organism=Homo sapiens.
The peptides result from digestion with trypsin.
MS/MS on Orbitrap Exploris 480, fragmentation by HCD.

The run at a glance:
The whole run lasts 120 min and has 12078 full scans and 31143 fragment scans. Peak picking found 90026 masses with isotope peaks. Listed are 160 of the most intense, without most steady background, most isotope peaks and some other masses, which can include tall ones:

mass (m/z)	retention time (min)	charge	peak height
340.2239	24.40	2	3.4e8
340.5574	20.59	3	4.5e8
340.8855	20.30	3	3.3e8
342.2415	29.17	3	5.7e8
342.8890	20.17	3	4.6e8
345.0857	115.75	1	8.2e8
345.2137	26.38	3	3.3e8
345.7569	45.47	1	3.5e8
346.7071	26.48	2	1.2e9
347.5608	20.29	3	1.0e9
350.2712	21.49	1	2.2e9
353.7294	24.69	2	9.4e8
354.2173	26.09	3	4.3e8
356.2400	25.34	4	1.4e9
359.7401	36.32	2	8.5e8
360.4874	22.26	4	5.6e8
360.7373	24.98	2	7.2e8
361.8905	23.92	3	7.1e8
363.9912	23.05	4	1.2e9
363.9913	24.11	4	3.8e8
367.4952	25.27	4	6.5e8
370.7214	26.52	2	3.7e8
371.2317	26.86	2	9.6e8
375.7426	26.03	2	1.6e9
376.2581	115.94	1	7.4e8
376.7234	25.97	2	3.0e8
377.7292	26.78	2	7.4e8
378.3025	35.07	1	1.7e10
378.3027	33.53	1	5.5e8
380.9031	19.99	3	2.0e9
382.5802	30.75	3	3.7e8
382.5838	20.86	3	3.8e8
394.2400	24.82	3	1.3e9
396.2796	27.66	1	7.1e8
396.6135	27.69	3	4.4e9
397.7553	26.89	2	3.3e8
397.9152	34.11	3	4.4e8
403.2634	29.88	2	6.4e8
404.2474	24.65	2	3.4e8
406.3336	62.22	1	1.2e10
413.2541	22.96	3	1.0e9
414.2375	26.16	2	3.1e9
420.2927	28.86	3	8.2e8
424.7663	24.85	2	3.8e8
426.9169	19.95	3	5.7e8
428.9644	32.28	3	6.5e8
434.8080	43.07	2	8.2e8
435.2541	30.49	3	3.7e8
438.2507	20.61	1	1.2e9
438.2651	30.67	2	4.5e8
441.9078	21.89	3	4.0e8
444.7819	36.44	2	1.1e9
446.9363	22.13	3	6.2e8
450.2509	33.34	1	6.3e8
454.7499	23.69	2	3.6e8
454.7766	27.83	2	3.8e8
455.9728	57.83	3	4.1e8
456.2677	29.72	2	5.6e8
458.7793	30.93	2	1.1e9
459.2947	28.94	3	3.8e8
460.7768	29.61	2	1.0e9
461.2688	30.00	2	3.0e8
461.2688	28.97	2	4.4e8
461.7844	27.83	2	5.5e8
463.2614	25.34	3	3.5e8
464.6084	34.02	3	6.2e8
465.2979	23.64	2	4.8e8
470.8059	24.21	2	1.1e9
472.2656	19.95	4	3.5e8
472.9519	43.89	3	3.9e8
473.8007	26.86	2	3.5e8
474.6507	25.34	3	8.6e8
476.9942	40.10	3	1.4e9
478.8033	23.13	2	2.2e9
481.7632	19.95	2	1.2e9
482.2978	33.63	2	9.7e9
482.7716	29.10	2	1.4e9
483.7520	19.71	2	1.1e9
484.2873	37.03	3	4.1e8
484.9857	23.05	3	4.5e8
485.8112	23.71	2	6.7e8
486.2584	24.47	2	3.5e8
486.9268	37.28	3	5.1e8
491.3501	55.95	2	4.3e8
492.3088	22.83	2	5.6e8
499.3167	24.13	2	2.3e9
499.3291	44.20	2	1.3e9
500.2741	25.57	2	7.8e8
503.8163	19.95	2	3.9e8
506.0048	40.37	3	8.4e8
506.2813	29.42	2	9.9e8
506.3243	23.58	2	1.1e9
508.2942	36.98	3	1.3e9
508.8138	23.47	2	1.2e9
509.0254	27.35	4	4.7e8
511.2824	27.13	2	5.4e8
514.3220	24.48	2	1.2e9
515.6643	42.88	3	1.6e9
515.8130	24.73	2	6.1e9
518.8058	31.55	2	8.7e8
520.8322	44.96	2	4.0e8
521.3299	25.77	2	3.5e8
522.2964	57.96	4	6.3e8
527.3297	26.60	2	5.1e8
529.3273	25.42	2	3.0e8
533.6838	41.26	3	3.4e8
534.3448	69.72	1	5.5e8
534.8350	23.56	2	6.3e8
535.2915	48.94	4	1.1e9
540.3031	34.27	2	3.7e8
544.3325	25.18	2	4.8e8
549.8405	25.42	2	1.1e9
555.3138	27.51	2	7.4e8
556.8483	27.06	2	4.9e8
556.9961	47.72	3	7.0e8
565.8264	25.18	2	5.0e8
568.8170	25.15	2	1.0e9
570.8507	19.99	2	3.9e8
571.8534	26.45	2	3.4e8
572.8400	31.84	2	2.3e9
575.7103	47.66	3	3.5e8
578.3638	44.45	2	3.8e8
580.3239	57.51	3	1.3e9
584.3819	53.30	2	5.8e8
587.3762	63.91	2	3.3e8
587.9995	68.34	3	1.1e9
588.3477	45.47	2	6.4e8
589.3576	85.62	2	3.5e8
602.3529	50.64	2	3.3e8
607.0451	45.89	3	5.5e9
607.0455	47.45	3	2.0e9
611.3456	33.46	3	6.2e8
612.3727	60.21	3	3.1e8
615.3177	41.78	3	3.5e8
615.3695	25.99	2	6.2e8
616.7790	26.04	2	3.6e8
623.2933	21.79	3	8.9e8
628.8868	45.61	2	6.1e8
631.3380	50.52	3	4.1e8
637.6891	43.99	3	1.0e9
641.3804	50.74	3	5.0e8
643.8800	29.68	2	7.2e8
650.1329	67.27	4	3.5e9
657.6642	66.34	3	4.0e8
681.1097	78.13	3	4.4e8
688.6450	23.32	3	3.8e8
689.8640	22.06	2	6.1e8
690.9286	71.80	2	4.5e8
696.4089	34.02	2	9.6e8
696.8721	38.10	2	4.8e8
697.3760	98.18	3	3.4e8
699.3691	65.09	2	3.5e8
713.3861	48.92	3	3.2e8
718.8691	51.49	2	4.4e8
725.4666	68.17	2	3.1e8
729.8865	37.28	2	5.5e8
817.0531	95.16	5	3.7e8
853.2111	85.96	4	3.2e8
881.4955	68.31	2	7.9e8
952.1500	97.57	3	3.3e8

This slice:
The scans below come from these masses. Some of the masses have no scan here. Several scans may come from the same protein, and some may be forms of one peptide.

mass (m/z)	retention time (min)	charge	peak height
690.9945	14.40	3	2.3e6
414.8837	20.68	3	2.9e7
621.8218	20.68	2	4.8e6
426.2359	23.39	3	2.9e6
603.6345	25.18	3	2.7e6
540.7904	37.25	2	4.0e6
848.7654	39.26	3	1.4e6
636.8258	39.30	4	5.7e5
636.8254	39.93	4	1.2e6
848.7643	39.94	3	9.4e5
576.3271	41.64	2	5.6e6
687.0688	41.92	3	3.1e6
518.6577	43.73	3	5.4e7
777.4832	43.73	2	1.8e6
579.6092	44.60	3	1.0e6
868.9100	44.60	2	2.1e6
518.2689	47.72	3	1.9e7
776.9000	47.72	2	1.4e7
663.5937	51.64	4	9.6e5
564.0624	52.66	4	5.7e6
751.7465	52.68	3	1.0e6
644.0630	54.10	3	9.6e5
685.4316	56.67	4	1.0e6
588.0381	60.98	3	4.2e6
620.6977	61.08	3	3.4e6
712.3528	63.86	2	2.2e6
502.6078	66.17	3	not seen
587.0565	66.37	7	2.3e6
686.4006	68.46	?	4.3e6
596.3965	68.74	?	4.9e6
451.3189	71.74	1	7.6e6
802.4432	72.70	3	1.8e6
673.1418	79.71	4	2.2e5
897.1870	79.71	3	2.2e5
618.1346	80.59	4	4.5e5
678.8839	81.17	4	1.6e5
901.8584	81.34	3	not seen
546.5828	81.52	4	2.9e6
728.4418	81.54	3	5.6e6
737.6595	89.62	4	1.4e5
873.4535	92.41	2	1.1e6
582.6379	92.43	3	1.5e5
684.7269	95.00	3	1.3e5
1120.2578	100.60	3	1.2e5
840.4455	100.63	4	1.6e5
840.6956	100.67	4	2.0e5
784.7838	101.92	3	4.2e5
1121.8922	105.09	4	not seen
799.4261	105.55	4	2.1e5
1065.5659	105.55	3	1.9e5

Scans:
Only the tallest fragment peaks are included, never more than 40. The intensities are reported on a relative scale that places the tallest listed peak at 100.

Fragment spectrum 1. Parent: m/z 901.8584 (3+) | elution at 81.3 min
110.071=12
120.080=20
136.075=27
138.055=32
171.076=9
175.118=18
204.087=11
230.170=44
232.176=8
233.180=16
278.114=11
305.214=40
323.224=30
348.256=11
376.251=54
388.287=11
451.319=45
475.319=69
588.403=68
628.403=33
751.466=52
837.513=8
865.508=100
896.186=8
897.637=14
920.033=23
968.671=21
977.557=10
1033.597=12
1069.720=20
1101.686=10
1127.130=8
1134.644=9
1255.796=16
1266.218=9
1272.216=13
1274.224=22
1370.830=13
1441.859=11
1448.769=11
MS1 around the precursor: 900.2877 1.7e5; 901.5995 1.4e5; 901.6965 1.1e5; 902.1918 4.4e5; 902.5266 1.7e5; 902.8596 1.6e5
Fragment assignments: none
Call: unidentified

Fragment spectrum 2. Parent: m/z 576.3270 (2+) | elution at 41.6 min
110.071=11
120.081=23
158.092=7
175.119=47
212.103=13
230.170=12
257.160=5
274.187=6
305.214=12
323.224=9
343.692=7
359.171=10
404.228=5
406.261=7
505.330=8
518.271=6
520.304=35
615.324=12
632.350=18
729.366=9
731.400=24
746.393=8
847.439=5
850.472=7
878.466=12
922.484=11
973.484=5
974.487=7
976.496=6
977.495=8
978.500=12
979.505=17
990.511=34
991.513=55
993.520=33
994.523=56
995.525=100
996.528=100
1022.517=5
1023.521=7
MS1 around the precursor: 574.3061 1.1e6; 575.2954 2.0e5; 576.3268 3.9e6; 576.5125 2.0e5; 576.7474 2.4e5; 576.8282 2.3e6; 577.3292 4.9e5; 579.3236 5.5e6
Fragment assignments:
175.12 y1 +R
274.19 y2 +V
632.35 y5 +PNF
746.39 y6 +N
406.26 b1 +[TMTpro]-T
520.30 b2 +N
731.40 b4 +PN
878.47 b5 +F
158.09 y1-NH3
257.16 y2-NH3
404.23 y3-NH3
518.27 y4-NH3
615.32 y5-NH3
729.37 y6-NH3
850.47 a5
359.17 internal PNF
120.08 immonium F
305.21 intact tag
Call: [TMTpro]-TNPNFVR
Confidence in the match: 99%
Close rivals: none
From: Myosin-10 (MYH10, P35580) (or a close relative)

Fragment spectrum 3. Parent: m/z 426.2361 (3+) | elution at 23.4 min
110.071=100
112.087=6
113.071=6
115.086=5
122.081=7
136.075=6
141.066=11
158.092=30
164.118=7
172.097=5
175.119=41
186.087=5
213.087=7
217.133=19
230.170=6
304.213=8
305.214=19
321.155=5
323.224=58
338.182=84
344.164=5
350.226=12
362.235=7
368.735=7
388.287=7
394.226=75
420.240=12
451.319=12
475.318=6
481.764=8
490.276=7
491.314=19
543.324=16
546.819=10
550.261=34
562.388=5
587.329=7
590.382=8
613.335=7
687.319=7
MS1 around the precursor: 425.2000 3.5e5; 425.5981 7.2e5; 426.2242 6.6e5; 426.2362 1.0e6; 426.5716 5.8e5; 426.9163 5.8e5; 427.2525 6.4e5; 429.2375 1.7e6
Fragment assignments:
175.12 y1 +R
338.18 y2 +Y
550.26 y4 +PD
687.32 y5 +H
344.16 y5²⁺
491.31 b2 +[TMTpro]-VS
590.38 b3 +V
158.09 y1-NH3
321.16 y2-NH3
562.39 a3
213.09 internal PD
110.07 immonium H
112.09 immonium R-NH3
136.08 immonium Y
305.21 intact tag
Call: [TMTpro]-VSVHPDYR
Confidence in the match: 99%
Close rivals: none
From: Complement C1r subcomponent (C1R, P00736)

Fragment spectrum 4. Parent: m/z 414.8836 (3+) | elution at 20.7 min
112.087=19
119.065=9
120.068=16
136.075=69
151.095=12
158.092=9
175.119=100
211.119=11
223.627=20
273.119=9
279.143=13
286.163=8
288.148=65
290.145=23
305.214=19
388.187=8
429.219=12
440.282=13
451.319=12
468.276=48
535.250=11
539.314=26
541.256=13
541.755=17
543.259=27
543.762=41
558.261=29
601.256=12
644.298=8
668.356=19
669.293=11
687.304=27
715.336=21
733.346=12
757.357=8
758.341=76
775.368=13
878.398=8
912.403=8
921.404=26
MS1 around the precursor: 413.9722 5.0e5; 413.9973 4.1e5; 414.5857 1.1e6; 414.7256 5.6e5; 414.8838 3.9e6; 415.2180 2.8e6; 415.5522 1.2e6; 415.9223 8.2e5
Fragment assignments:
175.12 y1 +R
290.15 y2 +D
223.63 y3²⁺ +R
288.15 y4²⁺ +E
775.37 y6 +AE
388.19 y6²⁺
468.28 b1 +[TMTpro]-Y
539.31 b2 +A
668.36 b3 +E
158.09 y1-NH3
273.12 y2-NH3
429.22 y3-NH3
558.26 y4-NH3
279.14 y4-H2O²⁺
687.30 y5-NH3
757.36 y6-H2O
758.34 y6-NH3
440.28 a1
112.09 immonium R-NH3
136.08 immonium Y
305.21 intact tag
Call: [TMTpro]-YAEERDR
Confidence in the match: 99%
Close rivals: none
From: Myosin-10 (MYH10, P35580) (or a close relative)

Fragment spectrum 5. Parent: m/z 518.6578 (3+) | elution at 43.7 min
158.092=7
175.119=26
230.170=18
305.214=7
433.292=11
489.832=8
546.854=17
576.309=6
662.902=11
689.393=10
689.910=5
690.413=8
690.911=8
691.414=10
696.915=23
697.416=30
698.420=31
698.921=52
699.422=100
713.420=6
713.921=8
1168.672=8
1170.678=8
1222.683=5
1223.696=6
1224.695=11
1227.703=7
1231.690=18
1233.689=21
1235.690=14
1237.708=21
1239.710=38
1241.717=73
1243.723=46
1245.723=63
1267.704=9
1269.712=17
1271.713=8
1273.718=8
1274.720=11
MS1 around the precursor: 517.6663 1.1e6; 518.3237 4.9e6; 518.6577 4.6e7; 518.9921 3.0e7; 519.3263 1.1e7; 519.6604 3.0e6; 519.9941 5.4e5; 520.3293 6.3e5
Fragment assignments:
175.12 y1 +R
576.31 y5
689.39 y6 +L
433.29 b2²⁺ +[TMTpro]-QK[TMTpro]
489.83 b3²⁺ +L
546.85 b4²⁺ +N
158.09 y1-NH3
305.21 intact tag
Call: [TMTpro]-QK[TMTpro]LNLSSR
Confidence in the match: 90%
Close rivals: none
From: Myosin-10 (MYH10, P35580)

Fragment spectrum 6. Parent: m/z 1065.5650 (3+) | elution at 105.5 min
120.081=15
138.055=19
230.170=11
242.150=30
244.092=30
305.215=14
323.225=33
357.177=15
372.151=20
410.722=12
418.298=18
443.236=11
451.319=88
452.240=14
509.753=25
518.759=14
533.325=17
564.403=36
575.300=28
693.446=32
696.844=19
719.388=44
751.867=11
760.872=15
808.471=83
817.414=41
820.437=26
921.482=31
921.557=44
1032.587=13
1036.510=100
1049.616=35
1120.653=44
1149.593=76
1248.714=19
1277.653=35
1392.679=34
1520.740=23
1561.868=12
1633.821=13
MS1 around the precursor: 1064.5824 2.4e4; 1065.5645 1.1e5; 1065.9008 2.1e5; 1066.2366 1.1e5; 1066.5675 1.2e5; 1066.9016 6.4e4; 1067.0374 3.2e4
Fragment assignments:
451.32 y1 +K[TMTpro]
564.40 y2 +L
693.45 y3 +E
808.47 y4 +D
921.56 y5 +I
1049.62 y6 +Q
1120.65 y7 +A
1248.71 y8 +Q
1561.87 y11 +AEL
418.30 b1 +[TMTpro]-L
533.33 b2 +D
719.39 b4 +GE
820.44 b5 +T
921.48 b6 +T
1036.51 b7 +D
1149.59 b8 +L
1277.65 b9 +Q
1392.68 b10 +D
1520.74 b11 +Q
1633.82 b12 +I
1032.59 y6-NH3
242.15 internal LQ
244.09 internal QD
357.18 internal DLQ
372.15 internal QDQ
305.22 intact tag
Call: [TMTpro]-LDGETTDLQDQIAELQAQIDELK[TMTpro]
Confidence in the match: 99%
Close rivals: none
From: Myosin-10 (MYH10, P35580)

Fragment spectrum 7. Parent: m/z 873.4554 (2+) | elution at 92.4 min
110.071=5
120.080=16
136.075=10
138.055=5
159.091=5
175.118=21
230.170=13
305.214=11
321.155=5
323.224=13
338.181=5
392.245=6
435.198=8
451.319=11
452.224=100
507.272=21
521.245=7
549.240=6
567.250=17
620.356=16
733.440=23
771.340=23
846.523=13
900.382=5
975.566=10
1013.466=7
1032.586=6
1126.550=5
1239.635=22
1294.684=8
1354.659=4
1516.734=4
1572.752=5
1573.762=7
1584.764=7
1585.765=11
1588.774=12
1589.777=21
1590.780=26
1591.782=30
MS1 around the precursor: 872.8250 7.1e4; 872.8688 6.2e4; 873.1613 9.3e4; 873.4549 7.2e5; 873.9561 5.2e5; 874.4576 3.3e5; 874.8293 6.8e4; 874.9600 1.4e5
Fragment assignments:
175.12 y1 +R
338.18 y2 +Y
452.22 y3 +N
567.25 y4 +N[Deamidated]
771.34 y6 +GF
900.38 y7 +E
1013.47 y8 +L
1126.55 y9 +L
1239.64 y10 +L
1354.66 y11 +D
392.25 b1 +[TMTpro]-S
507.27 b2 +D
620.36 b3 +L
733.44 b4 +L
846.52 b5 +L
975.57 b6 +E
1032.59 b7 +G
1294.68 b9 +FN[Deamidated]
321.16 y2-NH3
435.20 y3-NH3
549.24 y4-H2O
120.08 immonium F
136.08 immonium Y
305.21 intact tag
Call: [TMTpro]-SDLLLEGFN[Deamidated]NYR
Confidence in the match: 99%
Close rivals: none
From: Myosin-10 (MYH10, P35580)

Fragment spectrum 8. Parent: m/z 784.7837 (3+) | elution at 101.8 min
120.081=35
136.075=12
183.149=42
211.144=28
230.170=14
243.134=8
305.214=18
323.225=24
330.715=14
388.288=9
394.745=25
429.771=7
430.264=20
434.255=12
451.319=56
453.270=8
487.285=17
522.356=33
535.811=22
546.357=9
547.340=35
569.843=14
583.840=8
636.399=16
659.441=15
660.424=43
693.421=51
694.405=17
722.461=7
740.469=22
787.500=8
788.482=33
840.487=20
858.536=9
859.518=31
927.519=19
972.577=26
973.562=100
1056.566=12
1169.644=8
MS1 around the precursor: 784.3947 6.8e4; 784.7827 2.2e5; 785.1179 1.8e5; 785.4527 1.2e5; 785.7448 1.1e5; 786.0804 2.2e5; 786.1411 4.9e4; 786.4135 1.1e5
Fragment assignments:
451.32 y1 +K[TMTpro]
522.36 y2 +A
636.40 y3 +N
693.42 y4 +G
840.49 y5 +F
927.52 y6 +S
1056.57 y7 +E
1169.64 y8 +L
434.26 b1 +[TMTpro]-Q[Deamidated]
547.34 b2 +L
660.42 b3 +L
788.48 b4 +Q
859.52 b5 +A
973.56 b6 +N
183.15 internal PI-CO
211.14 internal PI
243.13 internal LE
453.27 internal PILE
120.08 immonium F
305.21 intact tag
Call: [TMTpro]-Q[Deamidated]LLQANPILESFGNAK[TMTpro]
Confidence in the match: 99%
Close rivals: none
From: Myosin-10 (MYH10, P35580)

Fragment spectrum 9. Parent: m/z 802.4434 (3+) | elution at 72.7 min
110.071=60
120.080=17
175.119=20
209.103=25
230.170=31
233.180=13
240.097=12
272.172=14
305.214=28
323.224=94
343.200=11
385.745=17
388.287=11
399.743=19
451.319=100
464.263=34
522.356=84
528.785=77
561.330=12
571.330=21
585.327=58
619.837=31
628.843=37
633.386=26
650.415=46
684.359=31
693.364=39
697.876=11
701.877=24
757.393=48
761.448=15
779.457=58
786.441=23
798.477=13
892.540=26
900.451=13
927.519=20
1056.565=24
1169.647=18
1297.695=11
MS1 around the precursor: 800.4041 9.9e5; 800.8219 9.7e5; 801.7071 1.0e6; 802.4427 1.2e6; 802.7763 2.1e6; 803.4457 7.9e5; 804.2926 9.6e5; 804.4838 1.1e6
Fragment assignments:
451.32 y1 +K[TMTpro]
522.36 y2 +A
650.42 y3 +Q
779.46 y4 +E
892.54 y5 +L
343.20 b4²⁺
798.48 b5 +L
399.74 b5²⁺
927.52 b6 +E
464.26 b6²⁺
1056.57 b7 +E
528.79 b7²⁺
1169.65 b8 +L
585.33 b8²⁺
628.84 b9²⁺ +S
693.36 b10²⁺ +E
757.39 b11²⁺ +Q
633.39 y3-NH3
761.45 y4-H2O
619.84 b9-H2O²⁺
684.36 b10-H2O²⁺
110.07 immonium H
305.21 intact tag
Call: [TMTpro]-HATALEELSEQLEQAK[TMTpro]
Confidence in the match: 99%
Close rivals: none
From: Myosin-10 (MYH10, P35580)

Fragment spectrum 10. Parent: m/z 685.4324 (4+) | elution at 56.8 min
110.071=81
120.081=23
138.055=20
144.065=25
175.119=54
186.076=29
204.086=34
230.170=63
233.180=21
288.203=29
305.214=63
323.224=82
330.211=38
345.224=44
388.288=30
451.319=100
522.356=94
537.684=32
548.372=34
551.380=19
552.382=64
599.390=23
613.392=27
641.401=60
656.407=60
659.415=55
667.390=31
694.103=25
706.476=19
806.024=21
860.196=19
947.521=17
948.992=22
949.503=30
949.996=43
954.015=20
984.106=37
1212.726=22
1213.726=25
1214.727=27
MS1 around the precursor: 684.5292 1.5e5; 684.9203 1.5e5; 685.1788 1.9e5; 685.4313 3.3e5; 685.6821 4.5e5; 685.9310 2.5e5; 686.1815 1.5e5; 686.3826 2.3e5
Fragment assignments: none
Call: none found

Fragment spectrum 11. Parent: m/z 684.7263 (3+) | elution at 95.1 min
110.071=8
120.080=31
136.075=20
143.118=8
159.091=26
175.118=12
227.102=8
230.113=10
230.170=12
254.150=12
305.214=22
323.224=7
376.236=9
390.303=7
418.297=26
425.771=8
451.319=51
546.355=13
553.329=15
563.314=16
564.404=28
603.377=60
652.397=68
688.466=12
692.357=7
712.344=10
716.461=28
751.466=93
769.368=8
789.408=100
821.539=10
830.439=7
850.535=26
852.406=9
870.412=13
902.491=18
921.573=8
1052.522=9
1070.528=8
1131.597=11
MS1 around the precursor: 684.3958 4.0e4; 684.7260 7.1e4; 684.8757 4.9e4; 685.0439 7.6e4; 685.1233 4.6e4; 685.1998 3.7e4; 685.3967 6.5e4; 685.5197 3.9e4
Fragment assignments:
175.12 y1 +R
563.31 y5
692.36 y6 +E
789.41 y7 +P
902.49 y8 +L
1131.60 y10 +TQ
553.33 b2 +[TMTpro]-FT
652.40 b3 +V
751.47 b4 +V
850.54 b5 +V
921.57 b6 +A
227.10 internal PE
230.11 internal TQ
120.08 immonium F
305.21 intact tag
Call: [TMTpro]-FTVVVATQLPESTSLR
Confidence in the match: 99%
Close rivals: none
From: NEDD8-activating enzyme E1 regulatory subunit (NAE1, Q13564)
Probably mixed in: [TMTpro]-YEDGTLSLTSTSDLQSGIIK[TMTpro] (4+, m/z 684.87): y1 451.32, y2 564.40, b3 712.34, b4 769.37, y5 821.54, b5 870.41, b7 1070.53

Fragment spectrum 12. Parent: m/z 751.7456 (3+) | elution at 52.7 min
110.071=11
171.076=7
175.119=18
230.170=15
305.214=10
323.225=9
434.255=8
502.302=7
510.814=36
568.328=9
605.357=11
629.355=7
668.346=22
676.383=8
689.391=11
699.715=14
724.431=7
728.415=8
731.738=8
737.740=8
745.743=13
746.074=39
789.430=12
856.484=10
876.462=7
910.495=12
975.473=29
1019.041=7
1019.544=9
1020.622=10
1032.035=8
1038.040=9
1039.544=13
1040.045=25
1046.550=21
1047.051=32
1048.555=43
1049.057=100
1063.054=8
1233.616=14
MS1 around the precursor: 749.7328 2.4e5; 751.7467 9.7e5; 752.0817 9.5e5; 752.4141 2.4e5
Fragment assignments:
175.12 y1 +R
1020.62 y5
510.81 y5²⁺
568.33 y6²⁺ +D
689.39 y8²⁺ +LE
789.43 y10²⁺ +AE
910.50 y12²⁺ +LE
434.26 b1 +[TMTpro]-E
676.38 b3 +LE
876.46 b5 +AE
1233.62 b8 +LED
502.30 y5-NH3²⁺
745.74 parent-H2O³⁺
746.07 parent-NH3³⁺
305.21 intact tag
Call: [TMTpro]-ELEAELEDERK[TMTpro]QR
Confidence in the match: 99%
Close rivals: none
From: Myosin-10 (MYH10, P35580)

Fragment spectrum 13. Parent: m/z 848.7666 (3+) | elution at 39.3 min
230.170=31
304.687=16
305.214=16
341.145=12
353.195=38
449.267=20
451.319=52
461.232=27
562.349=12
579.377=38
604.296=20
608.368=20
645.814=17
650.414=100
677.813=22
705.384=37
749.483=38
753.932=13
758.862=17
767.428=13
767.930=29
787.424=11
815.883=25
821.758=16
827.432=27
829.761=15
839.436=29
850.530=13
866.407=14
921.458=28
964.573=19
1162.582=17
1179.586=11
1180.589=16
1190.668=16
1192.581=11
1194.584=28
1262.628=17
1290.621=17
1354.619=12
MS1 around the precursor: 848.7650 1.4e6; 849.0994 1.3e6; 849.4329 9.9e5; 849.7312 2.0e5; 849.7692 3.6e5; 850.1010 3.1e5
Fragment assignments:
451.32 y1 +K[TMTpro]
579.38 y2 +Q
650.41 y3 +A
749.48 y4 +V
850.53 y5 +T
964.57 y6 +N
1190.67 y8 +PE
705.38 b3 +[TMTpro]-ERN[Deamidated]
353.20 b3²⁺
921.46 b5 +TD
461.23 b5²⁺
604.30 b8²⁺ +QAS
1354.62 b9 +M[Oxidation]
677.81 b9²⁺
562.35 y2-NH3
1290.62 b9-CH4SO
827.43 parent-CH4SO³⁺
341.15 internal PEN
305.21 intact tag
Call: [TMTpro]-ERN[Deamidated]TDQASM[Oxidation]PENTVAQK[TMTpro]
Confidence in the match: 98%
Close rivals: none
From: Myosin-10 (MYH10, P35580)

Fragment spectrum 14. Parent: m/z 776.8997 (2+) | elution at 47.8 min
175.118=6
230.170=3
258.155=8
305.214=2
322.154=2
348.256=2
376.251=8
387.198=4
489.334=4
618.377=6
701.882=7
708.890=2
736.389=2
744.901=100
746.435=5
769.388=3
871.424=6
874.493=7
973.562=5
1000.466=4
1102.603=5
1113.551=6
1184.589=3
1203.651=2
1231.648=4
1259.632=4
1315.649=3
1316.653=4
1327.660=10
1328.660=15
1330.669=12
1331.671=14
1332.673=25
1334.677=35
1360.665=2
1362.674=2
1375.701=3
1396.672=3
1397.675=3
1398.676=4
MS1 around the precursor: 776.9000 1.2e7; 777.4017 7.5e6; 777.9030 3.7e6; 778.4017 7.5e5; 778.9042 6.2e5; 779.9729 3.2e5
Fragment assignments:
175.12 y1 +R
322.15 y2 +M[Oxidation]
376.25 b1 +[TMTpro]-A
489.33 b2 +L
618.38 b3 +E
746.44 b4 +Q
874.49 b5 +Q
973.56 b6 +V
1102.60 b7 +E
1231.65 b8 +E
258.16 y2-CH4SO
387.20 y3-CH4SO
871.42 y7-CH4SO
1000.47 y8-CH4SO
1113.55 y9-CH4SO
1360.67 b9-H2O
348.26 a1
1203.65 a8
744.90 parent-CH4SO²⁺
305.21 intact tag
Call: [TMTpro]-ALEQQVEEM[Oxidation]R
Confidence in the match: 99%
Close rivals: none
From: Myosin-10 (MYH10, P35580)

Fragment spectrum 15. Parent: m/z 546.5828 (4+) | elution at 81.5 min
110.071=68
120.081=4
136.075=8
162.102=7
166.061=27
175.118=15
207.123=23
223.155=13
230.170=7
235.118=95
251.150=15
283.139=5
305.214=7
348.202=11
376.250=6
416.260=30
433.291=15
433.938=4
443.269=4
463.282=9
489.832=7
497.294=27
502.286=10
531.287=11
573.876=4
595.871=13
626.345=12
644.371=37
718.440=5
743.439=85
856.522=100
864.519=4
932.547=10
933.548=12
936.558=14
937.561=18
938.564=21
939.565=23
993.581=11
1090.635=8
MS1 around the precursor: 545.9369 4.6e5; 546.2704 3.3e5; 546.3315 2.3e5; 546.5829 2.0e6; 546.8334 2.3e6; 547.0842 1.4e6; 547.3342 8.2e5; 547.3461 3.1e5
Fragment assignments:
175.12 y1 +R
416.26 y3 +QL
531.29 y4 +D
644.37 y5 +L
743.44 y6 +V
856.52 y7 +L
993.58 y8 +H
497.29 y8²⁺
1090.64 y9 +P
376.25 b1 +[TMTpro]-A
433.29 b3²⁺ +GK[TMTpro]
489.83 b4²⁺ +L
595.87 b6²⁺ +DP
443.27 b7³⁺ +H
939.57 b12-H2O²⁺
207.12 internal PH-CO
223.16 internal HL-CO
235.12 internal PH
251.15 internal HL
348.20 internal PHL
718.44 internal GK[TMTpro]LD
110.07 immonium H
305.21 intact tag
Call: [TMTpro]-AGK[TMTpro]LDPHLVLDQLR
Confidence in the match: 99%
Close rivals: none
From: Myosin-10 (MYH10, P35580) (or a close relative)

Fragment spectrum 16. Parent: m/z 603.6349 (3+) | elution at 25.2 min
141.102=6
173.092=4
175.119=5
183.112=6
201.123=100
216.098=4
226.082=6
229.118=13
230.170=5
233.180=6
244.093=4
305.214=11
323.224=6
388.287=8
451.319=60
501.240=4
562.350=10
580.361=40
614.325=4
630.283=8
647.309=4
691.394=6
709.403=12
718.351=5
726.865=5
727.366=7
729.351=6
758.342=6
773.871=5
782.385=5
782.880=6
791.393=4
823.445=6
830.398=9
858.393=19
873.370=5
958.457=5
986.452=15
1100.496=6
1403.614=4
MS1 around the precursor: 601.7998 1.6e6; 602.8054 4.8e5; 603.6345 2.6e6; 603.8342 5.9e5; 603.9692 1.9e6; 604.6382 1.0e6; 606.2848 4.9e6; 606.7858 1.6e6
Fragment assignments:
451.32 y1 +K[TMTpro]
580.36 y2 +E
709.40 y3 +E
823.45 y4 +N
726.87 y9²⁺
229.12 b2 +DL
614.33 b5 +QTR
729.35 b6 +D
858.39 b7 +E
986.45 b8 +Q
1100.50 b9 +N
562.35 y2-H2O
691.39 y3-H2O
718.35 y9-NH3²⁺
782.39 y10-NH3²⁺
201.12 a2
830.40 a7
958.46 a8
216.10 internal NE-CO
226.08 internal NE-H2O
244.09 internal NE
501.24 internal QTRD
305.21 intact tag
727.37 y9²⁺ M+1
782.88 y10-NH3²⁺ M+1
Call: DLQTRDEQNEEK[TMTpro]
Confidence in the match: 99%
Close rivals: none
From: Myosin-10 (MYH10, P35580)

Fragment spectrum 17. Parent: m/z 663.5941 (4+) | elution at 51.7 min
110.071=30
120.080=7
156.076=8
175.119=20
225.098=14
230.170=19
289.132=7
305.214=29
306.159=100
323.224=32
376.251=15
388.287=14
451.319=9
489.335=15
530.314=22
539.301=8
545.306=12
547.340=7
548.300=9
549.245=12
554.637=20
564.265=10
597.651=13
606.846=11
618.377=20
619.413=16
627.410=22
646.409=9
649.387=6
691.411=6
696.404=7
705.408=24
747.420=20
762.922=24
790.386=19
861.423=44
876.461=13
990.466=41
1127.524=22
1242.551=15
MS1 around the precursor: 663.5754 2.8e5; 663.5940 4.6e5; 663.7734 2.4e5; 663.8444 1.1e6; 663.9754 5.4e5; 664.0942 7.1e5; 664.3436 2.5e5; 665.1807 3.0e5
Fragment assignments:
175.12 y1 +R
306.16 y2 +M
549.25 y4 +QD
790.39 y6 +QI
861.42 y7 +A
990.47 y8 +E
1127.52 y9 +H
564.27 y9²⁺
1242.55 y10 +N[Deamidated]
376.25 b1 +[TMTpro]-A
489.34 b2 +L
618.38 b3 +E
747.42 b4 +E
876.46 b5 +E
705.41 b7²⁺ +TK[TMTpro]
762.92 b8²⁺ +N[Deamidated]
554.64 b9³⁺ +H
597.65 b10³⁺ +E
289.13 y2-NH3
696.40 b7-H2O²⁺
649.39 internal TK[TMTpro]N[Deamidated]
110.07 immonium H
305.21 intact tag
Call: [TMTpro]-ALEEETK[TMTpro]N[Deamidated]HEAQIQDMR
Confidence in the match: 99%
Close rivals: none
From: Myosin-10 (MYH10, P35580)

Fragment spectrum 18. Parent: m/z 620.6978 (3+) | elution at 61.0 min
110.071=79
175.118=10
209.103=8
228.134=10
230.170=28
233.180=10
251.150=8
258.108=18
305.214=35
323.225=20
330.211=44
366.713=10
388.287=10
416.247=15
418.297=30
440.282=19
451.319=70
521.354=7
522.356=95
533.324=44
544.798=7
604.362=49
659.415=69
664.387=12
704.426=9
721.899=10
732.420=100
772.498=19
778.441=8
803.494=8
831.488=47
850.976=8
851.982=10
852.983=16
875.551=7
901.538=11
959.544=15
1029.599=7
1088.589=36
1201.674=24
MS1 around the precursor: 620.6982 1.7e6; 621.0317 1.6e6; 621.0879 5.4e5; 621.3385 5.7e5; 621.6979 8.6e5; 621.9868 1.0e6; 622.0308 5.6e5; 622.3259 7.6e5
Fragment assignments:
451.32 y1 +K[TMTpro]
522.36 y2 +A
659.42 y3 +H
330.21 y3²⁺
772.50 y4 +L
901.54 y5 +E
1029.60 y6 +Q
664.39 y9²⁺ +AQV
721.90 y10²⁺ +D
418.30 b1 +[TMTpro]-L
533.32 b2 +D
604.36 b3 +A
732.42 b4 +Q
831.49 b5 +V
959.54 b6 +Q
1088.59 b7 +E
1201.67 b8 +L
704.43 a4
803.49 a5
209.10 internal HA
228.13 internal QV
251.15 internal LH
258.11 internal QE
110.07 immonium H
305.21 intact tag
Call: [TMTpro]-LDAQVQELHAK[TMTpro]
Confidence in the match: 99%
Close rivals: none
From: Myosin-10 (MYH10, P35580)

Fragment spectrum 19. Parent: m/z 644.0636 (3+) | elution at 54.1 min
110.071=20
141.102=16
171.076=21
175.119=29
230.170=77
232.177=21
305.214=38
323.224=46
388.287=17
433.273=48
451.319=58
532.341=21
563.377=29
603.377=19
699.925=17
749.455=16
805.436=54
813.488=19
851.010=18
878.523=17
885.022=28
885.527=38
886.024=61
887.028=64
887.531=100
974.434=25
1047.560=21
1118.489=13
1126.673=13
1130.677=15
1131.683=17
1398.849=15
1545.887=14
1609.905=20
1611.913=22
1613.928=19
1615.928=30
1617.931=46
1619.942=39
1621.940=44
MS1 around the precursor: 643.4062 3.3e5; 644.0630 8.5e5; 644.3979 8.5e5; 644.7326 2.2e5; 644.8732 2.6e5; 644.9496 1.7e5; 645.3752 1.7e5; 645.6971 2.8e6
Fragment assignments:
451.32 y1 +K[TMTpro]
563.38 y4²⁺ +LEK[TMTpro]
1398.85 y7 +ASN[Deamidated]
699.93 y7²⁺
749.46 y8²⁺ +V
433.27 b1 +[TMTpro]-Q
532.34 b2 +V
603.38 b3 +A
805.44 b5 +SN[Deamidated]
1047.56 b7 +LE
305.21 intact tag
Call: [TMTpro]-QVASN[Deamidated]LEK[TMTpro]K[TMTpro]
Confidence in the match: 99%
Close rivals: none
From: Myosin-10 (MYH10, P35580)

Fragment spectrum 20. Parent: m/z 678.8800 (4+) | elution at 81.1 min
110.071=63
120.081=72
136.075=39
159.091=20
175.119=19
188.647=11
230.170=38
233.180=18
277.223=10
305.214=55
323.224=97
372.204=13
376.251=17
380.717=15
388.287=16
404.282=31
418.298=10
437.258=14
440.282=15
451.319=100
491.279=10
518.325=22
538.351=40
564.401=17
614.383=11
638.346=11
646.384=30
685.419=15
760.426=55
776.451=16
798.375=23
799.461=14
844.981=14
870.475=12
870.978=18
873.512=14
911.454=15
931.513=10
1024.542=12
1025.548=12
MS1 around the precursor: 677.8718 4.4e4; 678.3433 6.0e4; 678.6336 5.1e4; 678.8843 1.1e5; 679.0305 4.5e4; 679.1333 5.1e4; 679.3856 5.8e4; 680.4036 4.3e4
Fragment assignments:
451.32 y1 +K[TMTpro]
614.38 y2 +Y
776.45 y8²⁺
844.98 y9²⁺ +H
376.25 b1 +[TMTpro]-A
491.28 b2 +D
638.35 b3 +F
798.38 b4 +C[Carbamidomethyl]
911.45 b5 +I
1024.54 b6 +I
110.07 immonium H
120.08 immonium F
136.08 immonium Y
305.21 intact tag
1025.55 b6 M+1
Call: [TMTpro]-ADFC[Carbamidomethyl]IIHYAGK[TMTpro]VDYK[TMTpro]
Confidence in the match: 99%
Close rivals: none
From: Myosin-10 (MYH10, P35580) (or a close relative)

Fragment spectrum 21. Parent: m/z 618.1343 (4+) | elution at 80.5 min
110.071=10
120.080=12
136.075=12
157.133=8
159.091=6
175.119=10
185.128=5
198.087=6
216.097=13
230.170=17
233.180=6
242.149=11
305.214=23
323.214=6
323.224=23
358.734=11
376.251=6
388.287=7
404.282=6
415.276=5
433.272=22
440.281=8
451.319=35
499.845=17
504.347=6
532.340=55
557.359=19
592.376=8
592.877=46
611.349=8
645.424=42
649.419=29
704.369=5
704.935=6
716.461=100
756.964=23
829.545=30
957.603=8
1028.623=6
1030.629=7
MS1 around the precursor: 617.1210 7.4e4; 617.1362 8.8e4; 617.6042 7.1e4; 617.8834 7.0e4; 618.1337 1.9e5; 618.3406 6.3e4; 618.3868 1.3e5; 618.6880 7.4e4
Fragment assignments: none
Call: no reliable match

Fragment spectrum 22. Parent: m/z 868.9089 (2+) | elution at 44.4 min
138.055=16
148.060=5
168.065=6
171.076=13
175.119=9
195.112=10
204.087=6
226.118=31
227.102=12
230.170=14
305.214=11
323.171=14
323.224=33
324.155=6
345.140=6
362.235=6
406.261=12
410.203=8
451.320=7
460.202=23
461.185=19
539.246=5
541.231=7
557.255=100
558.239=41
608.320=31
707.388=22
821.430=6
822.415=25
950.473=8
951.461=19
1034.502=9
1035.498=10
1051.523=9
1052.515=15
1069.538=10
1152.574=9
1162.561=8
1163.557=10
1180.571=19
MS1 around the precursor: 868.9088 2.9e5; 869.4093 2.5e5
Fragment assignments:
148.06 y1 +E
460.20 y4 +PQS
557.26 y5 +P
406.26 b1 +[TMTpro]-T
608.32 b3 +SD
707.39 b4 +V
822.42 b5 +N[Deamidated]
951.46 b6 +E
1180.57 b8 +TQ
345.14 y3-H2O
539.25 y5-H2O
1034.50 b7-H2O
1162.56 b8-H2O
1152.57 a8
195.11 internal PP
226.12 internal QP
323.17 internal QPP
410.20 internal PPQS
305.21 intact tag
1035.50 b7-H2O M+1
1163.56 b8-H2O M+1
Call: [TMTpro]-TSDVN[Deamidated]ETQPPQSE
Confidence in the match: 90%
Close rivals: [TMTpro]-TSDVNETQ[Deamidated]PPQSE (prob. 5%)
From: Myosin-10 (MYH10, P35580)

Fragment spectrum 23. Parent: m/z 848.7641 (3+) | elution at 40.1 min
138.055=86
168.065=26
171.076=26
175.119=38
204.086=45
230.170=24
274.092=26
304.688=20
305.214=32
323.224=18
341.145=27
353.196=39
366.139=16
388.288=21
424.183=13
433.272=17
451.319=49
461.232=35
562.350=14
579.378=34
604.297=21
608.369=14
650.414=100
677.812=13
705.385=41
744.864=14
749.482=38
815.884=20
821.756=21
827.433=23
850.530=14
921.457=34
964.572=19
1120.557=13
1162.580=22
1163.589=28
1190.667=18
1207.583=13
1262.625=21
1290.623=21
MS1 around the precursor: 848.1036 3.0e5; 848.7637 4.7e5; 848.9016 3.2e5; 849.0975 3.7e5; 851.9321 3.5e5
The same precursor as scan 13. Shared peaks include that scan's b9²⁺, y1, y2, y3, y4, y5, y6 and y8.
Fragment assignments:
451.32 y1 +K[TMTpro]
579.38 y2 +Q
650.41 y3 +A
749.48 y4 +V
850.53 y5 +T
964.57 y6 +N
1190.67 y8 +PE
705.39 b3 +[TMTpro]-ERN[Deamidated]
353.20 b3²⁺
921.46 b5 +TD
461.23 b5²⁺
1120.56 b7 +QA
1207.58 b8 +S
604.30 b8²⁺
677.81 b9²⁺ +M[Oxidation]
562.35 y2-NH3
1290.62 b9-CH4SO
827.43 parent-CH4SO³⁺
341.15 internal PEN
305.21 intact tag
Call: [TMTpro]-ERN[Deamidated]TDQASM[Oxidation]PENTVAQK[TMTpro]
Confidence in the match: 98%
Close rivals: none
From: Myosin-10 (MYH10, P35580)

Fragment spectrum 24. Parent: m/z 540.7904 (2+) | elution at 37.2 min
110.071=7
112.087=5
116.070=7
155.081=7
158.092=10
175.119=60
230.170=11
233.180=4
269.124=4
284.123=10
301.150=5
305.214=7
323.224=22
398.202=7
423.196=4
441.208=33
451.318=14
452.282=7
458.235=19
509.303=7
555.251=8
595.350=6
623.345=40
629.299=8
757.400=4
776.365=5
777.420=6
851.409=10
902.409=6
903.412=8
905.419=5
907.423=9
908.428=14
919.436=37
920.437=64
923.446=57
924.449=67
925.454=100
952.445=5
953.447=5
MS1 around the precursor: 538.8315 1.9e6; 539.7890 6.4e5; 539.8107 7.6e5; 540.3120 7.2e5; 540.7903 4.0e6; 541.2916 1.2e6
Fragment assignments:
175.12 y1 +R
458.24 y4 +PGE
629.30 y6 +GN
452.28 b1 +[TMTpro]-F
509.30 b2 +G
623.35 b3 +N
777.42 b5 +PG
158.09 y1-NH3
441.21 y4-NH3
555.25 y5-NH3
595.35 a3
269.12 internal GNP
284.12 internal PGE
112.09 immonium R-NH3
305.21 intact tag
Call: [TMTpro]-FGNPGER
Confidence in the match: 99%
Close rivals: none
From: Probable ATP-dependent RNA helicase DDX17 (DDX17, Q92841)

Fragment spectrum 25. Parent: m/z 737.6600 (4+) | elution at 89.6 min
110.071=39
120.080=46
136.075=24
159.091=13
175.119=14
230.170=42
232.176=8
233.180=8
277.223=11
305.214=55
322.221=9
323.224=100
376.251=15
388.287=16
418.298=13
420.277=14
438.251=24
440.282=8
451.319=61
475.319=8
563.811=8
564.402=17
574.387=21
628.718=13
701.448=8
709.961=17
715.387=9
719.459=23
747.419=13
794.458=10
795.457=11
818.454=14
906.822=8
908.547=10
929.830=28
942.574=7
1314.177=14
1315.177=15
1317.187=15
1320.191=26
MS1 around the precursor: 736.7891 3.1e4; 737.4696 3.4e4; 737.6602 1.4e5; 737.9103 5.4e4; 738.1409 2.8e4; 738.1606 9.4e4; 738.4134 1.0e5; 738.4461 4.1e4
Fragment assignments:
451.32 y1 +K[TMTpro]
563.81 y6²⁺
376.25 b1 +[TMTpro]-A
747.42 b4 +LEE
818.45 b5 +A
120.08 immonium F
305.21 intact tag
Call: [TMTpro]-ALEEALEAK[TMTpro]EEFERQN[Deamidated]K[TMTpro]
Confidence in the match: 65%
Close rivals: [TMTpro]-ALEEALEAK[TMTpro]EEFERQ[Deamidated]NK[TMTpro] (prob. 10%); other (prob. 25%)
From: Myosin-10 (MYH10, P35580), if the peptide is right

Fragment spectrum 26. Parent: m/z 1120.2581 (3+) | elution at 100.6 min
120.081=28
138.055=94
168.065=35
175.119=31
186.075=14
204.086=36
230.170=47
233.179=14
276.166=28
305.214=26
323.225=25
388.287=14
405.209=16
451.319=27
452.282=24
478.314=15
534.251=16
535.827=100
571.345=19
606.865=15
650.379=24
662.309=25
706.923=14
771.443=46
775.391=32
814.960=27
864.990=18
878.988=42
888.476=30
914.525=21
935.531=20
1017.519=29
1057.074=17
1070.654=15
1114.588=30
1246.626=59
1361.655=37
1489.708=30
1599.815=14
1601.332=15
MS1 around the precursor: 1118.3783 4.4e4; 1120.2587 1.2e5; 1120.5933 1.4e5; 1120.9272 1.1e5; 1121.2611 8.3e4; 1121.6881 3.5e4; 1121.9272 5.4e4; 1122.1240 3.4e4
Fragment assignments:
175.12 y1 +R
276.17 y2 +T
405.21 y3 +E
534.25 y4 +E
662.31 y5 +Q
775.39 y6 +L
888.48 y7 +L
1017.52 y8 +E
1246.63 y10 +TQ
1361.66 y11 +D
1489.71 y12 +Q
452.28 b1 +[TMTpro]-F
478.31 b3²⁺ +AK[TMTpro]
1070.65 b4 +D
535.83 b4²⁺
571.35 b5²⁺ +A
606.87 b6²⁺ +A
650.38 b7²⁺ +S
706.92 b8²⁺ +L
771.44 b9²⁺ +E
814.96 b10²⁺ +S
878.99 b11²⁺ +Q
935.53 b12²⁺ +L
1057.07 b14²⁺ +QD
1114.59 parent-NH3³⁺
120.08 immonium F
305.21 intact tag
Call: [TMTpro]-FAK[TMTpro]DAASLESQLQDTQELLQEETR
Confidence in the match: 99%
Close rivals: none
From: Myosin-10 (MYH10, P35580)

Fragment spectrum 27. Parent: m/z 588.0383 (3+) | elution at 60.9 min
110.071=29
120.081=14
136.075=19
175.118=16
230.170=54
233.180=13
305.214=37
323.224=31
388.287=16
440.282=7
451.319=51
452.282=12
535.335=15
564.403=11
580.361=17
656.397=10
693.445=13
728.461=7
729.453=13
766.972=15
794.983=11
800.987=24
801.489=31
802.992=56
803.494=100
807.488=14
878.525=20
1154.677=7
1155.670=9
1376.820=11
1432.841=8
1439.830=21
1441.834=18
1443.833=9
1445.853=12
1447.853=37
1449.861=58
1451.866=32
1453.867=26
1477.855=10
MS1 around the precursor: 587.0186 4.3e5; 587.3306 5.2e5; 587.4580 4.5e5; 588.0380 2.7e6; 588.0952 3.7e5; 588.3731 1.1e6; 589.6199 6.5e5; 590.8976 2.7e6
Fragment assignments:
451.32 y1 +K[TMTpro]
580.36 y2 +E
693.45 y3 +L
807.49 y4 +N
878.53 y5 +A
452.28 b1 +[TMTpro]-F
535.34 b4²⁺ +K[TMTpro]AN
656.40 b6²⁺ +LE
120.08 immonium F
305.21 intact tag
Call: [TMTpro]-FK[TMTpro]ANLEK[TMTpro]
Confidence in the match: 99%
Close rivals: none
From: Myosin-10 (MYH10, P35580)

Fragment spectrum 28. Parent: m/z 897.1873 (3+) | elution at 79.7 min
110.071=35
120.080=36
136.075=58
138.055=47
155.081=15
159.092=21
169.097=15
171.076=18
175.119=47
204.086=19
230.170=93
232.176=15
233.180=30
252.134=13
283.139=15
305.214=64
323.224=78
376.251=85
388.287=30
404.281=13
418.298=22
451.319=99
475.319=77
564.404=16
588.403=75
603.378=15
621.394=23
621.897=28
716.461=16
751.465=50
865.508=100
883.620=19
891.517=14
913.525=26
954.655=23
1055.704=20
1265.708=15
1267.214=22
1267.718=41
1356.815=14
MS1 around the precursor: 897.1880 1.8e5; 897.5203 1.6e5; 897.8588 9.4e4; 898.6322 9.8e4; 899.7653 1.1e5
Fragment assignments:
451.32 y1 +K[TMTpro]
883.62 y2 +K[TMTpro]
954.66 y3 +A
1055.70 y4 +T
621.39 y5²⁺ +W
1356.82 y6 +D
376.25 b1 +[TMTpro]-A
475.32 b2 +V
588.40 b3 +I
751.47 b4 +Y
865.51 b5 +N
891.52 parent-NH3³⁺
169.10 internal PA
283.14 internal NPA
136.08 immonium Y
159.09 immonium W
305.21 intact tag
621.90 y5²⁺ M+1
Call: [TMTpro]-AVIYNPATQADWTAK[TMTpro]K[TMTpro]
Confidence in the match: 99%
Close rivals: none
From: Myosin-10 (MYH10, P35580)

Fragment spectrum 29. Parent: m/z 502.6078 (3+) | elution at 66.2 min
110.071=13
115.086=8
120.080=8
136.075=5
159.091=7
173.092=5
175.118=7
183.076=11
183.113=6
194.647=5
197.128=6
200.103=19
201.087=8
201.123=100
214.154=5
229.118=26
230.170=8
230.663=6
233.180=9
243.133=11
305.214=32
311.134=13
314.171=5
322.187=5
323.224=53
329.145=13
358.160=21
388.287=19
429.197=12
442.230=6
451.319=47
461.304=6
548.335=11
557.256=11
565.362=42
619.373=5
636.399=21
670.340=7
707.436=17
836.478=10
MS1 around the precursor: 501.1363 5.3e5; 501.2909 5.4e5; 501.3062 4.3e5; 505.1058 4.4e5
Fragment assignments:
451.32 y1 +K[TMTpro]
565.36 y2 +N
636.40 y3 +A
707.44 y4 +A
836.48 y5 +E
229.12 b2 +DL
358.16 b3 +E
429.20 b4 +A
557.26 b5 +Q
670.34 b6 +I
548.34 y2-NH3
619.37 y3-NH3
201.12 a2
173.09 internal EA-CO
183.08 internal EA-H2O
200.10 internal AQ
201.09 internal EA
243.13 internal LE
311.13 internal EAQ-H2O
314.17 internal LEA
329.15 internal EAQ
442.23 internal LEAQ
305.21 intact tag
Call: DLEAQIEAANK[TMTpro]
Confidence in the match: 99%
Close rivals: none
From: Myosin-10 (MYH10, P35580)

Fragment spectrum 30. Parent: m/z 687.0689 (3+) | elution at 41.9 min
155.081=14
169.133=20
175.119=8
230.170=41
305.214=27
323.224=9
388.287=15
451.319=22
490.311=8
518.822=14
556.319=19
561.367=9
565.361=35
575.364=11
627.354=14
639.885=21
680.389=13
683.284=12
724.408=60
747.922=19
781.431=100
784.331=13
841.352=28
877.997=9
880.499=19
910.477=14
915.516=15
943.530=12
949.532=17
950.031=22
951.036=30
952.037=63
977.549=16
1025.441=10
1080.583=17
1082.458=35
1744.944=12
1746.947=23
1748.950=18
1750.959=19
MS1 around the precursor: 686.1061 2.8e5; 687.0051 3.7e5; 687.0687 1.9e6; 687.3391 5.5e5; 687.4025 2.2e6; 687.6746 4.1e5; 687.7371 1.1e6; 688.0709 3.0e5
Fragment assignments:
451.32 y1 +K[TMTpro]
565.36 y2 +N
680.39 y3 +D
781.43 y4 +T
910.48 y5 +E
1080.58 y7 +GL
490.31 b3²⁺ +[TMTpro]-NK[TMTpro]Q
518.82 b4²⁺ +G
575.36 b5²⁺ +L
639.89 b6²⁺ +E
747.92 b8²⁺ +TD
305.21 intact tag
Call: [TMTpro]-NK[TMTpro]QGLETDNK[TMTpro]
Confidence in the match: 99%
Close rivals: none
From: Myosin-10 (MYH10, P35580)

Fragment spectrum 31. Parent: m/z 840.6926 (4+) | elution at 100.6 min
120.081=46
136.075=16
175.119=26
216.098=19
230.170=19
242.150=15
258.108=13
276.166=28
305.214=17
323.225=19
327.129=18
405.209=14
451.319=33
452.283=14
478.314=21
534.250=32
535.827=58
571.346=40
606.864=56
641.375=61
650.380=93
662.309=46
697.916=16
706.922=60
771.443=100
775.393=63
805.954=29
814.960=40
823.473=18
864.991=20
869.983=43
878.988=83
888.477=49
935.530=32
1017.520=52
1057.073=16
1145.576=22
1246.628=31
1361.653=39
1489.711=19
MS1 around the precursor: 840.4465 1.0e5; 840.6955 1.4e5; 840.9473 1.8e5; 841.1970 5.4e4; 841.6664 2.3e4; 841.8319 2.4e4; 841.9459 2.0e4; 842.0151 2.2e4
Fragment assignments:
175.12 y1 +R
276.17 y2 +T
405.21 y3 +E
534.25 y4 +E
662.31 y5 +Q
775.39 y6 +L
888.48 y7 +L
1017.52 y8 +E
1145.58 y9 +Q
1246.63 y10 +T
1361.65 y11 +D
1489.71 y12 +Q
452.28 b1 +[TMTpro]-F
478.31 b3²⁺ +AK[TMTpro]
535.83 b4²⁺ +D
571.35 b5²⁺ +A
606.86 b6²⁺ +A
650.38 b7²⁺ +S
706.92 b8²⁺ +L
771.44 b9²⁺ +E
814.96 b10²⁺ +S
878.99 b11²⁺ +Q
935.53 b12²⁺ +L
1057.07 b14²⁺ +QD
641.38 b7-H2O²⁺
697.92 b8-H2O²⁺
805.95 b10-H2O²⁺
869.98 b11-H2O²⁺
216.10 internal SQ
242.15 internal QL
258.11 internal QE
120.08 immonium F
305.21 intact tag
Call: [TMTpro]-FAK[TMTpro]DAASLESQLQDTQELLQEETR as its M+1 isotope
Confidence in the match: 99%
Close rivals: none
From: Myosin-10 (MYH10, P35580)

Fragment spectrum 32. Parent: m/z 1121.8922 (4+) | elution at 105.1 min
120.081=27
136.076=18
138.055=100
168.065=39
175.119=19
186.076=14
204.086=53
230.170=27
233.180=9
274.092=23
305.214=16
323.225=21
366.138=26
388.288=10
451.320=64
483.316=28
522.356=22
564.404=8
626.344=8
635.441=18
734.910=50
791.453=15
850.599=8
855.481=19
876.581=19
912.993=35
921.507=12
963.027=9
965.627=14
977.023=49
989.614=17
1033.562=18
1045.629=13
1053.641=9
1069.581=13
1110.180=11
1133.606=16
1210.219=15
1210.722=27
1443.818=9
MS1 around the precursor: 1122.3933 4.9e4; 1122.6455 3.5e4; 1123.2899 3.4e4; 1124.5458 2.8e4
Fragment assignments:
451.32 y1 +K[TMTpro]
522.36 y2 +A
635.44 y3 +L
876.58 y5 +LQ
989.61 y12²⁺
1053.64 y13²⁺ +Q
1110.18 y14²⁺ +L
1210.22 y16²⁺ +AE
850.60 b2 +[TMTpro]-K[TMTpro]L
965.63 b3 +D
483.32 b3²⁺
734.91 b8²⁺
791.45 b9²⁺ +L
855.48 b10²⁺ +Q
912.99 b11²⁺ +D
977.02 b12²⁺ +Q
1033.56 b13²⁺ +I
1133.61 b15²⁺ +AE
1443.82 y20-NH3²⁺
305.21 intact tag
1210.72 y16²⁺ M+1
Call: [TMTpro]-K[TMTpro]LDGETTDLQDQIAELQAQIDELK[TMTpro]LQLAK[TMTpro]
Confidence in the match: 99%
Close rivals: none
From: Myosin-10 (MYH10, P35580)

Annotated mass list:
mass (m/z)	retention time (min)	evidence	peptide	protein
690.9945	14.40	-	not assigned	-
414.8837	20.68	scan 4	[TMTpro]-YAEERDR	MYH10 (or a close relative)
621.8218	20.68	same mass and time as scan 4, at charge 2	[TMTpro]-YAEERDR	MYH10 (or a close relative)
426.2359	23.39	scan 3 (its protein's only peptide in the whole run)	[TMTpro]-VSVHPDYR	C1R (rests on one peptide)
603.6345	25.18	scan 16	DLQTRDEQNEEK[TMTpro]	MYH10
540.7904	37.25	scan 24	[TMTpro]-FGNPGER	DDX17
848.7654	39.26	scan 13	[TMTpro]-ERN[Deamidated]TDQASM[Oxidation]PENTVAQK[TMTpro]	MYH10
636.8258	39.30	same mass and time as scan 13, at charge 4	[TMTpro]-ERN[Deamidated]TDQASM[Oxidation]PENTVAQK[TMTpro]	MYH10
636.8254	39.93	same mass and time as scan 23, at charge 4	[TMTpro]-ERN[Deamidated]TDQASM[Oxidation]PENTVAQK[TMTpro]	MYH10
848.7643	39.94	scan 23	[TMTpro]-ERN[Deamidated]TDQASM[Oxidation]PENTVAQK[TMTpro]	MYH10
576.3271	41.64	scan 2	[TMTpro]-TNPNFVR	MYH10 (or a close relative)
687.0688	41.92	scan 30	[TMTpro]-NK[TMTpro]QGLETDNK[TMTpro]	MYH10
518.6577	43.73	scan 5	[TMTpro]-QK[TMTpro]LNLSSR	MYH10
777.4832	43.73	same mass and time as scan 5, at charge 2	[TMTpro]-QK[TMTpro]LNLSSR	MYH10
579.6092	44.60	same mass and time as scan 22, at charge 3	[TMTpro]-TSDVN[Deamidated]ETQPPQSE (site uncertain)	MYH10
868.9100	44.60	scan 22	[TMTpro]-TSDVN[Deamidated]ETQPPQSE (site uncertain)	MYH10
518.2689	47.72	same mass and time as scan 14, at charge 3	[TMTpro]-ALEQQVEEM[Oxidation]R	MYH10
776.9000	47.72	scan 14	[TMTpro]-ALEQQVEEM[Oxidation]R	MYH10
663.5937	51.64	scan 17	[TMTpro]-ALEEETK[TMTpro]N[Deamidated]HEAQIQDMR	MYH10
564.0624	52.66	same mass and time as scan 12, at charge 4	[TMTpro]-ELEAELEDERK[TMTpro]QR	MYH10
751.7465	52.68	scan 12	[TMTpro]-ELEAELEDERK[TMTpro]QR	MYH10
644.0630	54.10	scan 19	[TMTpro]-QVASN[Deamidated]LEK[TMTpro]K[TMTpro]	MYH10
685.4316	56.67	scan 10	not assigned	-
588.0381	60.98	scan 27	[TMTpro]-FK[TMTpro]ANLEK[TMTpro]	MYH10
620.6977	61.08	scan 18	[TMTpro]-LDAQVQELHAK[TMTpro]	MYH10
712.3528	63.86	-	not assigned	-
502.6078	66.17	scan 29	DLEAQIEAANK[TMTpro]	MYH10
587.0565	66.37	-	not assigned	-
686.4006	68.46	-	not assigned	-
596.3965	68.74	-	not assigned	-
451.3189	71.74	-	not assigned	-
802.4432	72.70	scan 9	[TMTpro]-HATALEELSEQLEQAK[TMTpro]	MYH10
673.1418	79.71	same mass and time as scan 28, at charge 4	[TMTpro]-AVIYNPATQADWTAK[TMTpro]K[TMTpro]	MYH10
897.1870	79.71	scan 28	[TMTpro]-AVIYNPATQADWTAK[TMTpro]K[TMTpro]	MYH10
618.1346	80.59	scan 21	not assigned	-
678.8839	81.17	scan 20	[TMTpro]-ADFC[Carbamidomethyl]IIHYAGK[TMTpro]VDYK[TMTpro]	MYH10 (or a close relative)
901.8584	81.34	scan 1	not assigned	-
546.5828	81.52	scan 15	[TMTpro]-AGK[TMTpro]LDPHLVLDQLR	MYH10 (or a close relative)
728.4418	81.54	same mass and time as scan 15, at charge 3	[TMTpro]-AGK[TMTpro]LDPHLVLDQLR	MYH10 (or a close relative)
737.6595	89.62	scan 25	[TMTpro]-ALEEALEAK[TMTpro]EEFERQN[Deamidated]K[TMTpro] (uncertain)	MYH10, if the peptide is right
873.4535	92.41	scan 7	[TMTpro]-SDLLLEGFN[Deamidated]NYR	MYH10
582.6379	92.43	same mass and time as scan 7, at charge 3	[TMTpro]-SDLLLEGFN[Deamidated]NYR	MYH10
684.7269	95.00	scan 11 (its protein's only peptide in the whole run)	[TMTpro]-FTVVVATQLPESTSLR	NAE1 (rests on one peptide)
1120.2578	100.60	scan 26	[TMTpro]-FAK[TMTpro]DAASLESQLQDTQELLQEETR	MYH10
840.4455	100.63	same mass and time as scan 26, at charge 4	[TMTpro]-FAK[TMTpro]DAASLESQLQDTQELLQEETR	MYH10
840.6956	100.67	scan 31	[TMTpro]-FAK[TMTpro]DAASLESQLQDTQELLQEETR as its M+1 isotope	MYH10
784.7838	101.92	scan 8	[TMTpro]-Q[Deamidated]LLQANPILESFGNAK[TMTpro]	MYH10
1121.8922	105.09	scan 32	[TMTpro]-K[TMTpro]LDGETTDLQDQIAELQAQIDELK[TMTpro]LQLAK[TMTpro]	MYH10
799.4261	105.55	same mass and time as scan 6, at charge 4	[TMTpro]-LDGETTDLQDQIAELQAQIDELK[TMTpro]	MYH10
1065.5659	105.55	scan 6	[TMTpro]-LDGETTDLQDQIAELQAQIDELK[TMTpro]	MYH10

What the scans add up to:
- Scans 2, 4, 5, 6, 7, 8, 9, 12, 13, 14, 15, 16, 17, 18, 19, 20, 22, 23, 26, 27, 28, 29, 30, 31 and 32: 23 peptides of Myosin-10 (MYH10, P35580). These scans cover residues 19-34, 217-232, 297-308, 364-380, 573-587, 671-677, 687-700, 1059-1087, 1182-1198, 1201-1216, 1218-1234, 1257-1267, 1306-1337, 1441-1449, 1467-1473, 1536-1545, 1579-1590, 1600-1612, 1628-1638 and 1964-1976 of its 1976 residues. 4 of the peptides could also come from a close relative. Scan 25 may belong here too.